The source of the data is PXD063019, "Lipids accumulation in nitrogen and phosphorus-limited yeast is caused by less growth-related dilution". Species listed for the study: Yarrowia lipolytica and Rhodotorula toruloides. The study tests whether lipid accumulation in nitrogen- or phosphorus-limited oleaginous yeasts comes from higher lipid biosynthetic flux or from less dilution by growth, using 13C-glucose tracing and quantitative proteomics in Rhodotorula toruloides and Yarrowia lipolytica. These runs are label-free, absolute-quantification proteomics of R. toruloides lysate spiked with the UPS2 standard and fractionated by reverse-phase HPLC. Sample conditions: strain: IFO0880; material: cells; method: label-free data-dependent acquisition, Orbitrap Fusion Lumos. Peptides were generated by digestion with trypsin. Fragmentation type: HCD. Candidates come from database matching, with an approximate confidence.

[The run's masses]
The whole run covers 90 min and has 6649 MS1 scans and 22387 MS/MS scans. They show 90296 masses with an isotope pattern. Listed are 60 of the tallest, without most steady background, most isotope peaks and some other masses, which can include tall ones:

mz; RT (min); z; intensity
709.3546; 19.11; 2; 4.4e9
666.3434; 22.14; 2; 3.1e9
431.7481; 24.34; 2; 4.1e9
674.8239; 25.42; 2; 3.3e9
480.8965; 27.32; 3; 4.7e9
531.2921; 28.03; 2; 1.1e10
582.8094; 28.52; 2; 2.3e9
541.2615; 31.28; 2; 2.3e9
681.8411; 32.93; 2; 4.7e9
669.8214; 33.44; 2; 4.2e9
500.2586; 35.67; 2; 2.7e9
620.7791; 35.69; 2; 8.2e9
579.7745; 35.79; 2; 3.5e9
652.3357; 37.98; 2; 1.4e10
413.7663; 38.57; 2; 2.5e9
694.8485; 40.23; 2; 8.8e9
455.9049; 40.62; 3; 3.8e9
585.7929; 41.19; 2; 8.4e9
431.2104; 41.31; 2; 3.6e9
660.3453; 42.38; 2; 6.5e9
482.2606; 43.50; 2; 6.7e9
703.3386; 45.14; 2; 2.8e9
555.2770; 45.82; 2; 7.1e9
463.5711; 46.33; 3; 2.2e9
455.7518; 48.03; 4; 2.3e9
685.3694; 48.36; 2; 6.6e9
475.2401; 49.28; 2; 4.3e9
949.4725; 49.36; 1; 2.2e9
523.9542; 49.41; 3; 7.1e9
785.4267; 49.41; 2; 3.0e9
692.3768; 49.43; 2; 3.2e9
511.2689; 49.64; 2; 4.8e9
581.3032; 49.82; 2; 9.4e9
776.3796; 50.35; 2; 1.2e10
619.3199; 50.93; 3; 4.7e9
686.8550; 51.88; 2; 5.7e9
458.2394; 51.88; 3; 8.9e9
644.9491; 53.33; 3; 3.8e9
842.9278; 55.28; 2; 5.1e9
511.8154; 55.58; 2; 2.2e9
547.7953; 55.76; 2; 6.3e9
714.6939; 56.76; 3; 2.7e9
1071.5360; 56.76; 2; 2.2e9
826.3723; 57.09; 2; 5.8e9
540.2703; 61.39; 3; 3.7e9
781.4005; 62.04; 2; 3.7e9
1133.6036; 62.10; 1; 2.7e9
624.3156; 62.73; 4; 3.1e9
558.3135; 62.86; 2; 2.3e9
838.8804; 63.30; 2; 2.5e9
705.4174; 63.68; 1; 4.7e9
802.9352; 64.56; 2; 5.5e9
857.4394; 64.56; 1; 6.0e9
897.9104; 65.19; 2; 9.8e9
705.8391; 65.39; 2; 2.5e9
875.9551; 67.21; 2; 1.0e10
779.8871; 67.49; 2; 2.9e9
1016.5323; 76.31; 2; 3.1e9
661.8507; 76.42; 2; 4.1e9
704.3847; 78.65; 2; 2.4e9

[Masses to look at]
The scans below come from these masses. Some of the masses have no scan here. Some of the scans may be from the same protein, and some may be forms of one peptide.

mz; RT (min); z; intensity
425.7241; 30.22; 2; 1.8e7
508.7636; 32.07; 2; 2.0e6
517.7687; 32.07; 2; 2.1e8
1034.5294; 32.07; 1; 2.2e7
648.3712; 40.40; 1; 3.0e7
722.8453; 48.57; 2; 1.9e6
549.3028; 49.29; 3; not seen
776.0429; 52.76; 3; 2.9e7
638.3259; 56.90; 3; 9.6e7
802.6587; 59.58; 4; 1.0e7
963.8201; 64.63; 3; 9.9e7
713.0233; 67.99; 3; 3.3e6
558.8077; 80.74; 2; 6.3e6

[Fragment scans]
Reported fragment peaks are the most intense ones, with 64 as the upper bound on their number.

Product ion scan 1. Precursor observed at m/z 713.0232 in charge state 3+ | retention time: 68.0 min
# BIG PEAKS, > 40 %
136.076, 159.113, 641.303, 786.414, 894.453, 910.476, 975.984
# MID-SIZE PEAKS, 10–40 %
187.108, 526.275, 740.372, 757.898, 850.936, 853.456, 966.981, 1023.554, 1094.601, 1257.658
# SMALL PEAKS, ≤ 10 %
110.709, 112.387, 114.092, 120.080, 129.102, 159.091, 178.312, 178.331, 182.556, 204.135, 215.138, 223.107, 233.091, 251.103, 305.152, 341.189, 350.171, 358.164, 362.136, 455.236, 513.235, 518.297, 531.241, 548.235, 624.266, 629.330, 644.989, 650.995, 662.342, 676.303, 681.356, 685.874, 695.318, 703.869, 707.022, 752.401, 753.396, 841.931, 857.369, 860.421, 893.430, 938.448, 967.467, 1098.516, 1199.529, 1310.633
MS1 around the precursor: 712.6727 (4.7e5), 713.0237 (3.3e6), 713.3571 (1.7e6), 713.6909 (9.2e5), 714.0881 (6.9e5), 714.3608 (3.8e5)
Top candidate: SVYSEGGSLYALGLVN[Deamidated]ANHGK
Posterior probability: 99%
Peak assignments:
a2 159.11
y19++ 975.98
y18++ 894.45
immonium Y 136.08
y9 910.48
y16++ 786.41
y6 641.30
b2 187.11
y17++ 850.94
y11 1094.60
y7 740.37
y10 1023.55
y12 1257.66
y5 526.28
y19-H2O++ 966.98
y8 853.46
y15++ 757.90
int YS 251.10
int YS-CO 223.11
y17-H2O++ 841.93
y19+++ 651.00
b3 350.17
y2 204.14
y4 455.24
y12++ 629.33
y3 341.19
y6-NH3 624.27
y13++ 685.87
int YS-H2O 233.09
b19++ 967.47
b5-H2O 548.24
p-H2O+++ 707.02
y1-H2O 129.10

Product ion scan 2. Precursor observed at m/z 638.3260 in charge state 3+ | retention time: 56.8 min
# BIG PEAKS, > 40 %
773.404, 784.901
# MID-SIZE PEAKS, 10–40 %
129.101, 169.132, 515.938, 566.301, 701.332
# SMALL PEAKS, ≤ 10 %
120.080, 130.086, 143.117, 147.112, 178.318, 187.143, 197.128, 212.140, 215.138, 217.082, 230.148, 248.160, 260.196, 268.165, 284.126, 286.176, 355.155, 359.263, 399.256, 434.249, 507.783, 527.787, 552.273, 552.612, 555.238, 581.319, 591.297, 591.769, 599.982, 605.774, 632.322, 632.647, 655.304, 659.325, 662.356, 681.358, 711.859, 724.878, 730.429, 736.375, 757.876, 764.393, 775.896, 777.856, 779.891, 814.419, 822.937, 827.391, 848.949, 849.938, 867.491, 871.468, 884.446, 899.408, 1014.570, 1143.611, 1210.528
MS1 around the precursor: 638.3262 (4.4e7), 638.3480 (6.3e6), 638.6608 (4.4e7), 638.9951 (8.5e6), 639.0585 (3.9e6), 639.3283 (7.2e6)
Top candidate: DTKPGEAAEFHELEVLK
Posterior probability: 99%
Peak assignments:
y14++ 784.90
y1-H2O 129.10
y15+++ 566.30
b14++ 777.86
y16+++ 599.98
b15++ 827.39
y8++ 507.78
y7 867.49
y1 147.11
y8 1014.57
y3 359.26
y14-H2O++ 775.90
p-H2O+++ 632.32
y13++ 736.38
p-NH3+++ 632.65
b9 899.41
y7++ 434.25
y9 1143.61
y15++ 848.95
y1-NH3 130.09
int PGE 284.13
b2 217.08
y6 730.43
immonium F 120.08
int PGEAAE 555.24
y2 260.20

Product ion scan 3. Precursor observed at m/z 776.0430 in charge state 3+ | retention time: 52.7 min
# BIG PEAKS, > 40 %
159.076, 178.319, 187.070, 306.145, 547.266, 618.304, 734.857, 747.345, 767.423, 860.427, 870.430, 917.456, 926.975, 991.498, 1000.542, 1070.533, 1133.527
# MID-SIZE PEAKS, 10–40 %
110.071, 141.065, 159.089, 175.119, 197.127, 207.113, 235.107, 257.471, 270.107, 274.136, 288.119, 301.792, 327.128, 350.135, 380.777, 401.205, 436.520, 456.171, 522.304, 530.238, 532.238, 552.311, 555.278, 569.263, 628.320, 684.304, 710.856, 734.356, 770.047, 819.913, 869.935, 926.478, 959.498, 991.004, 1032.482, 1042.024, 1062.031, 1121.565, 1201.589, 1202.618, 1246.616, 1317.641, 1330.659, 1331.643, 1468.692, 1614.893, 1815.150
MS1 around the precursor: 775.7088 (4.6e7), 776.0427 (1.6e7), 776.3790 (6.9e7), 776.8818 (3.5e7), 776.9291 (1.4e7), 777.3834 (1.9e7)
Top candidate: GEGTEITAVHENQVLEAPSGMR picked at isotope +1
Posterior probability: 90%
Peak assignments:
y8 860.43
y5 547.27
y7 747.35
y16++ M+1 870.43
y6 618.30
y17++ M+1 926.98
y18++ M+1 991.50
y17-H2O++ 917.46
y10-NH3 1070.53
y13++ M+1 734.86
b2 187.07
a2 159.08
y9 959.50
y11 1201.59
y13++ 734.36
y18++ 991.00
immonium H 110.07
y16++ 869.94
y17++ 926.48
y12 1330.66
p-NH3+++ 770.05
y5++ 274.14
b5-H2O 456.17
int EGT-H2O 270.11
b4-H2O 327.13
b6-H2O 569.26
y1 175.12
int GTEI 401.21
int EGT 288.12
y5-NH3 530.24

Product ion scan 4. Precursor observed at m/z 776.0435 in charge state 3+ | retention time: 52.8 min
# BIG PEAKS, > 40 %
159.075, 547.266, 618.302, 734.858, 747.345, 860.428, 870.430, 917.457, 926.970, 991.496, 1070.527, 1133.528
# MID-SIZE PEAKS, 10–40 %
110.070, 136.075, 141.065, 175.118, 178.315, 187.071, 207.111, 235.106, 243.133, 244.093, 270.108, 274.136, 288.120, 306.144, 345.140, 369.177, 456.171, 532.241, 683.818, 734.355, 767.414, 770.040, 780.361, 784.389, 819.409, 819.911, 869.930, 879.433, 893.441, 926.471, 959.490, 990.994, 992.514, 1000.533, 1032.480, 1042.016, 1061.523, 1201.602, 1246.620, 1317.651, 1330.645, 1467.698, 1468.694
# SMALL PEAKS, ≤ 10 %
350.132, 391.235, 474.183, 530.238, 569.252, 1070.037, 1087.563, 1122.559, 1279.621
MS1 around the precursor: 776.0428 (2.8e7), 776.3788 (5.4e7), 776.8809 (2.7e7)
Top candidate: GEGTEITAVHENQVLEAPSGMR picked at isotope +1
Posterior probability: 99%
Peak assignments:
y8 860.43
y16++ M+1 870.43
y5 547.27
y6 618.30
y7 747.35
y18++ M+1 991.50
y10-NH3 1070.53
y17++ M+1 926.97
y17-H2O++ 917.46
y13++ M+1 734.86
a2 159.08
b2 187.07
y17++ 926.47
y16++ 869.93
y9 959.49
p-NH3+++ 770.04
y11 1201.60
y13 M+1 1468.69
y13++ 734.36
y12 1330.65
y15++ M+1 819.91
b3 244.09
y13 1467.70
b5-H2O 456.17
immonium H 110.07
y18++ 990.99
y20-NH3++ 1061.52
int EGT-H2O 270.11
b13++ 683.82
y5++ 274.14
int EGT 288.12
int EI 243.13
b4 345.14
y15++ 819.41
y1 175.12
y5-NH3 530.24
b5 474.18
y20++ 1070.04
y10 1087.56
b6-H2O 569.25

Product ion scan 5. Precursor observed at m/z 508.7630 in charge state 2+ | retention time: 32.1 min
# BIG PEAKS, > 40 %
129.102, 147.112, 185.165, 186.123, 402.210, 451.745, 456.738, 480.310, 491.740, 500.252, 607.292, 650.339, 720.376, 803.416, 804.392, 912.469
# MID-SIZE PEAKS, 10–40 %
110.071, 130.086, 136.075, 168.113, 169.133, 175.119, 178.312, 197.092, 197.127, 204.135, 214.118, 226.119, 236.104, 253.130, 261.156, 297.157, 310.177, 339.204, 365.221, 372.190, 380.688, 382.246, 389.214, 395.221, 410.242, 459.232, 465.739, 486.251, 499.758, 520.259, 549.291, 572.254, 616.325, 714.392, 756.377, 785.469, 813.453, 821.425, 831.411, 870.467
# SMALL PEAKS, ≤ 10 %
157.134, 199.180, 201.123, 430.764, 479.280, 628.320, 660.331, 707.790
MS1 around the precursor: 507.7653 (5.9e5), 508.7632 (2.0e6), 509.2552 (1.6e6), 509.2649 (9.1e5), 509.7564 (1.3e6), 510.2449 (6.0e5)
Top candidate: NVT[Dehydrated]ISMQNK
Posterior probability: 90%
Peak assignments:
y5 607.29
y1-H2O 129.10
y7++ 402.21
p-NH3++ 500.25
y6 720.38
y1 147.11
a2 186.12
y8++ 451.75
y7 803.42
y2 261.16
b3 297.16
y4 520.26
b2 214.12
a4 382.25
y1-NH3 130.09
p-H2O++ 499.76
b4 410.24
y3 389.21
b2-NH3 197.09
y3-NH3 372.19
b7 756.38
b6 628.32

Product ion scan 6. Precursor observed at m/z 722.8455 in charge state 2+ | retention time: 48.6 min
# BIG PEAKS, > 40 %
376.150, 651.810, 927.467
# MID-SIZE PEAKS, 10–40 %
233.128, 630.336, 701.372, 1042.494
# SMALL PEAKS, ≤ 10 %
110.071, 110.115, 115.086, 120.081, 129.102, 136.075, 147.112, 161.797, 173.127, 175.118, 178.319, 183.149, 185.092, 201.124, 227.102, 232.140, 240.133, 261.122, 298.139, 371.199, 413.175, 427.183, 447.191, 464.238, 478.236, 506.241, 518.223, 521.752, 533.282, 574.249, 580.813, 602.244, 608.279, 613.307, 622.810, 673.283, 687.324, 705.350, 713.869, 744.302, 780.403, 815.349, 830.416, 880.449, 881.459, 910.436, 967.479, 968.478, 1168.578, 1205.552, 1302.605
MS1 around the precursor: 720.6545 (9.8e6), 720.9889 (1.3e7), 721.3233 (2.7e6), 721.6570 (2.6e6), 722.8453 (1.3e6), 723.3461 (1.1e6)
Top candidate: AAPYDPEAPPFNR
Posterior probability: 99%
Peak assignments:
y8 927.47
int PYD 376.15
y11++ 651.81
y5 630.34
y9 1042.49
int PY-CO 233.13
y6 701.37
int PYDPEA 673.28
y8++ 464.24
int PY 261.12
y10 1205.55
y11 1302.61
y7 830.42
y5-NH3 613.31
y12++ 687.32
y1 175.12
y9++ 521.75
int PEA 298.14
b3 240.13
immonium Y 136.08
int PYDPE 602.24
b5 518.22
a2 115.09
int PE 227.10
y4 533.28
b8 815.35
immonium F 120.08
y8-NH3 910.44

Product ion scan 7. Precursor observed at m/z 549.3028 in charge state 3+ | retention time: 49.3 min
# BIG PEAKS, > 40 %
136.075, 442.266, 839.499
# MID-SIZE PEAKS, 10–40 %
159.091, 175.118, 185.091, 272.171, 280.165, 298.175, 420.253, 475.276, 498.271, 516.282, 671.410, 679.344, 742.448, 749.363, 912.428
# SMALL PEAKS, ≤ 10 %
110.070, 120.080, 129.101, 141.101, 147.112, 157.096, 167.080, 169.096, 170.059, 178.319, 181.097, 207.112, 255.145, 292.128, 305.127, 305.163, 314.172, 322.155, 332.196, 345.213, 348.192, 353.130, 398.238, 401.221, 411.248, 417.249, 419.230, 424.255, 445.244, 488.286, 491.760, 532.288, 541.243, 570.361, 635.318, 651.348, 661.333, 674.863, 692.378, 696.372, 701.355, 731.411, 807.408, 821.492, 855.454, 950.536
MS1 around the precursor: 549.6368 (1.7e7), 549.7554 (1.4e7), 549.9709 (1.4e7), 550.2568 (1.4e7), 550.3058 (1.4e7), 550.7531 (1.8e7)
Top candidate: PSLFAYQPATKPPTK
Posterior probability: 99%
Peak assignments:
y8 839.50
y4 442.27
immonium Y 136.08
b5 516.28
y8++ 420.25
y6 671.41
y7 742.45
b6 679.34
b2 185.09
b3-H2O 280.17
b5-H2O 498.27
y9-H2O++ 475.28
b3 298.18
y1-H2O 129.10
b4 445.24
int YQ 292.13
y9-NH3 950.54
a2 157.10
b6-H2O 661.33
b7 807.41
int PATK 398.24
immonium F 120.08
b12++ 651.35
y1 147.11
b2-H2O 167.08
a5 488.29
y3 345.21
y4-H2O 424.26
a4 417.25
y12++ 674.86
int PA 169.10
y5 570.36
int PA-CO 141.10
int LFA 332.20
int SLF 348.19
y8-H2O 821.49
y8-H2O++ 411.25
int SLFA 419.23
y13++ 731.41

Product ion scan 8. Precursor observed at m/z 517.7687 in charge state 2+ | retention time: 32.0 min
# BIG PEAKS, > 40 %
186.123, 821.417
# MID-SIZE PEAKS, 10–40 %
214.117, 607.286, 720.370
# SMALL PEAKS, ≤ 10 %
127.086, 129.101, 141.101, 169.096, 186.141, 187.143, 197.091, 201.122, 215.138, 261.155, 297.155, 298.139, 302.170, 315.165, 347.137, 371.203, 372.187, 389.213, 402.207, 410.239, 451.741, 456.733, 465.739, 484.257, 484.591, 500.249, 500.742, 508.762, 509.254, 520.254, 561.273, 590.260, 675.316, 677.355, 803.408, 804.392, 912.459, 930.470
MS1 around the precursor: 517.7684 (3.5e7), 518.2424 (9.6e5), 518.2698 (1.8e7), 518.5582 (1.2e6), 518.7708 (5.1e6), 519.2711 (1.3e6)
Relative to scan 5, this peptide measures about 18.01 Da heavier. Shared peaks include scan 5's b2, y2, y3, y4, y5 and y6. Shifted by that mass: scan 5's b3 to 315.17, y7 to 821.42.
Top candidate: NVTISMQNK
Posterior probability: 99%
Peak assignments:
y7 821.42
a2 186.12
y5 607.29
b2 214.12
y6 720.37
b3-H2O 297.16
b3 315.17
y4 520.25
p-H2O++ 508.76
y2 261.16
int TI-CO 187.14
y3 389.21
b4-H2O 410.24
y3-NH3 372.19
y7-H2O++ 402.21
y7-NH3 804.39
y7-H2O 803.41
y3-H2O 371.20
y1-H2O 129.10
int SMQ 347.14
int TI 215.14
y5-NH3 590.26
int TIS 302.17
int VT 201.12
p-NH3++ 509.25
y8-H2O++ 451.74
b3-NH3 298.14
b2-NH3 197.09

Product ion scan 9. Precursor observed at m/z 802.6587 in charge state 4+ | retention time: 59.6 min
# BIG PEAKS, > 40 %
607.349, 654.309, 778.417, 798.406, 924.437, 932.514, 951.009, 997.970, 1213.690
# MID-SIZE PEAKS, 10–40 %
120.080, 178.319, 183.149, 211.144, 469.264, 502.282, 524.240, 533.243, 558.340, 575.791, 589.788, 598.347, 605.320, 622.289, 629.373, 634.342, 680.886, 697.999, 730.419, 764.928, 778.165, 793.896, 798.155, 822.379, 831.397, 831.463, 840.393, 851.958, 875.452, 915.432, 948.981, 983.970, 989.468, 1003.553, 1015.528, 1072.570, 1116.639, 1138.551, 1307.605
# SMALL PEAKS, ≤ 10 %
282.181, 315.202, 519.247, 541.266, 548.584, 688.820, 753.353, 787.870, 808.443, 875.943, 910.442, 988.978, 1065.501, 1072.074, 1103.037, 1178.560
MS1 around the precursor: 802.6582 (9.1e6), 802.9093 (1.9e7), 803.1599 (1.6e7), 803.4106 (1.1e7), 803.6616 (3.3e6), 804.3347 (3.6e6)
Top candidate: RSRS[Phospho]PSNSLIEPTSSPAFPLATTTASRPAK
Posterior probability: 70%
Runners-up: RS[Phospho]RSPSNSLIEPTSSPAFPLATTTASRPAK, 15%; RSRSPSNS[Phospho]LIEPTSSPAFPLATTTASRPAK, 5%
Peak assignments (best match):
b18++ 997.97
b11++ 654.31
b17++ 924.44
y19++ 951.01
y12 1213.69
p-H3PO4++++ M+1 778.42
y9 932.51
y12++ 607.35
p-NH3++++ 798.41
y10 1003.55
y7 730.42
y20++ 1015.53
b10++ 589.79
p-H3PO4++++ 778.17
immonium F 120.08
b19+++ 698.00
y15++ 764.93
b9-H2O++ 524.24
y6 629.37
y8 831.46
b11 1307.61
b11-H3PO4++ 605.32
b18-H3PO4++ 948.98
b17-H3PO4++ 875.45
y19+++ 634.34
b15++ 840.39
b4-H3PO4 469.26
y21++ M+1 1072.57
y13++ 680.89
y11 1116.64
int PL-CO 183.15
y12-H2O++ 598.35
b17-H2O++ 915.43
p-H2O++++ 798.16
int PL 211.14
b9++ 533.24
b21++ 1138.55
y5 558.34
y17++ 851.96
y10++ 502.28
b10 1178.56
y21++ 1072.07
b14-H2O++ 787.87
b20++ 1103.04
y16++ 808.44
b13++ 753.35
y3 315.20
int PLA 282.18

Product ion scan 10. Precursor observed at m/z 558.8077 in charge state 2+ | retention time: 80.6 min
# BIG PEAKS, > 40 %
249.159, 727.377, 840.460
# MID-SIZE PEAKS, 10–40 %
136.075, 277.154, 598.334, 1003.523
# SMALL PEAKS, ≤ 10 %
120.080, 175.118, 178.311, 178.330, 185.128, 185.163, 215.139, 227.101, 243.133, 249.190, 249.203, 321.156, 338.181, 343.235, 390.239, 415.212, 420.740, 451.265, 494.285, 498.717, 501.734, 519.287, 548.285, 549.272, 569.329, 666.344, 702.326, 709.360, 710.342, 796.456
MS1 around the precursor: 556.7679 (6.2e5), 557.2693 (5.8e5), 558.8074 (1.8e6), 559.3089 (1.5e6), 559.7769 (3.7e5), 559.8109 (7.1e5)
Top candidate: LYLEFLYR
Posterior probability: 99%
Peak assignments:
y6 840.46
a2 249.16
y5 727.38
b2 277.15
immonium Y 136.08
y4 598.33
y7 1003.52
y3 451.27
y2 338.18
int LE 243.13
y1 175.12
b3 390.24
int LE-CO 215.14
y5-H2O 709.36
immonium F 120.08
b5 666.34
b4 519.29
y5-NH3 710.34
y2-NH3 321.16

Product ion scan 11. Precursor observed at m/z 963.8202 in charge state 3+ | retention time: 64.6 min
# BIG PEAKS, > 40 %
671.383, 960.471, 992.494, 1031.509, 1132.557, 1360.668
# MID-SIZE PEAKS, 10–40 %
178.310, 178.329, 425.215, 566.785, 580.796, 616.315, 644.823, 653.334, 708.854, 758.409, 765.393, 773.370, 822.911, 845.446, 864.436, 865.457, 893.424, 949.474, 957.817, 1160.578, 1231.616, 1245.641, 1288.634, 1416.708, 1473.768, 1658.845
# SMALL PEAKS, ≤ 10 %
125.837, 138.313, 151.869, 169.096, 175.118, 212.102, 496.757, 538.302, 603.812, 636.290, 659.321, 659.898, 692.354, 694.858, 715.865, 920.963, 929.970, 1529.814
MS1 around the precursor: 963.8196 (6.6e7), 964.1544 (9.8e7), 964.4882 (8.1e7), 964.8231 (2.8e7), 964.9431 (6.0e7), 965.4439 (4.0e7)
Top candidate: VPNPFHTAQPAAGQIDLTADSSPNATIR
Posterior probability: 99%
Peak assignments:
y11 1132.56
y10 1031.51
y13 1360.67
y9 960.47
b9 992.49
y6 671.38
y8 845.45
b14++ 708.85
b16++ 822.91
y12 1245.64
y7 758.41
b12 1231.62
b12++ 616.32
b11++ 580.80
b11 1160.58
y14 1473.77
b13 1288.63
b14 1416.71
b15++ 765.39
y11++ 566.79
p-H2O+++ 957.82
b13++ 644.82
int PAAGQ 425.22
y19++ 949.47
y16 1658.85
b8 864.44
b18++ 929.97
b18-H2O++ 920.96
b6 692.35
b9++ 496.76
int PA 169.10
y1 175.12
int PN 212.10

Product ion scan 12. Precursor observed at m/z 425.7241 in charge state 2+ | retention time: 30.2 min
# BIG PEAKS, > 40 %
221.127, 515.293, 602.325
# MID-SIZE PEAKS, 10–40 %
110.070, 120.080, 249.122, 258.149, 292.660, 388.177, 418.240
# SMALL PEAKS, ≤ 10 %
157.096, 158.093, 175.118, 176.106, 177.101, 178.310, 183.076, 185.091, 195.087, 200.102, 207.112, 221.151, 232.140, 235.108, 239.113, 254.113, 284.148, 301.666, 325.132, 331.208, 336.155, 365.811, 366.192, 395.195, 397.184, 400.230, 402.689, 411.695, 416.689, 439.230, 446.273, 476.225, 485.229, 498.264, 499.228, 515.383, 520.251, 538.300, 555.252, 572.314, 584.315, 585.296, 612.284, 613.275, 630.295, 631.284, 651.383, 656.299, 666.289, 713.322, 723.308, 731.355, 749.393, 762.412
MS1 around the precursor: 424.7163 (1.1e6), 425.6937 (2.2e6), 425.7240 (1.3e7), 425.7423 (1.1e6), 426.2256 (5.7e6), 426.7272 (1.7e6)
Top candidate: TFSPSVGR
Posterior probability: 99%
Peak assignments:
a2 221.13
y6 602.33
y5 515.29
b2 249.12
y5++ 258.15
y6-H2O++ 292.66
immonium F 120.08
y4 418.24
y1 175.12
y6++ 301.67
y6-H2O 584.32
b3 336.16
int SP 185.09
y7 749.39
y3 331.21
y2 232.14
int VG 157.10
y6-NH3 585.30
y7-H2O++ 366.19
y1-NH3 158.09
y5-NH3 498.26
y4-H2O 400.23
int FS 235.11
int FS-CO 207.11

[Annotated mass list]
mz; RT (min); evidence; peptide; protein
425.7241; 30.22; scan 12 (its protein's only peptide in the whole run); TFSPSVGR; BY PROTMAP: gi|472584477|gb|EMS22071.1| SWIB complex BAF60b domain-containing protein [Rhodosporidium toruloides NP11] gi|647395183|emb|CDR36416.1| RHTO0S02e01838g1_1 [Rhodosporidium toruloides] (A0A0K3CSC1) (rests on one peptide)
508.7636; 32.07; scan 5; NVT[Dehydrated]ISMQNK; 26S proteasome regulatory subunit RPN2 (A0A0K3CFE6)
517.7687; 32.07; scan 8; NVTISMQNK; 26S proteasome regulatory subunit RPN2 (A0A0K3CFE6)
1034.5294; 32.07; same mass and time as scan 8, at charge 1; NVTISMQNK; 26S proteasome regulatory subunit RPN2 (A0A0K3CFE6)
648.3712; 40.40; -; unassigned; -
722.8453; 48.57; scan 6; AAPYDPEAPPFNR; Actin-related protein (A0A2T0AJP9)
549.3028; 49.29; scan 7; PSLFAYQPATKPPTK; 26S proteasome regulatory subunit RPN2 (A0A0K3CFE6)
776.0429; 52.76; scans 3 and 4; GEGTEITAVHENQVLEAPSGMR picked at isotope +1; Actin-related protein (A0A2T0AJP9)
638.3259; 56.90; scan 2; DTKPGEAAEFHELEVLK; 26S proteasome regulatory subunit RPN2 (A0A0K3CFE6)
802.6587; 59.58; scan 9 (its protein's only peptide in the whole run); RSRS[Phospho]PSNSLIEPTSSPAFPLATTTASRPAK (site uncertain); BY PROTMAP: gi|472584477|gb|EMS22071.1| SWIB complex BAF60b domain-containing protein [Rhodosporidium toruloides NP11] gi|647395183|emb|CDR36416.1| RHTO0S02e01838g1_1 [Rhodosporidium toruloides] (A0A0K3CSC1) (rests on one peptide)
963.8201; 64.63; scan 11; VPNPFHTAQPAAGQIDLTADSSPNATIR; Actin-related protein (A0A2T0AJP9)
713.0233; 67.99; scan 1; SVYSEGGSLYALGLVN[Deamidated]ANHGK; 26S proteasome regulatory subunit RPN2 (A0A0K3CFE6)
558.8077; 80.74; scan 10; LYLEFLYR; 26S proteasome regulatory subunit RPN2 (A0A0K3CFE6)

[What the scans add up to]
- Scans 1, 2, 5, 7, 8 and 10: 5 peptides of 26S proteasome regulatory subunit RPN2 (FGENESH: predicted gene_3.233, A0A0K3CFE6). These scans cover residues 337-344, 440-460, 749-757, 814-828 and 970-986 of its 1035 residues.
- Scans 3, 4, 6 and 11: 3 peptides of Actin-related protein (AAT19DRAFT_9238, A0A2T0AJP9). These scans cover residues 175-196, 322-349 and 458-470 of its 558 residues.
- Scans 9 and 12: 2 peptides of BY PROTMAP: gi|472584477|gb|EMS22071.1| SWIB complex BAF60b domain-containing protein [Rhodosporidium toruloides NP11] gi|647395183|emb|CDR36416.1| RHTO0S02e01838g1_1 [Rhodosporidium toruloides] (FGENESH: predicted gene_17.134, A0A0K3CSC1). These scans cover residues 91-120 and 298-305 of its 324 residues.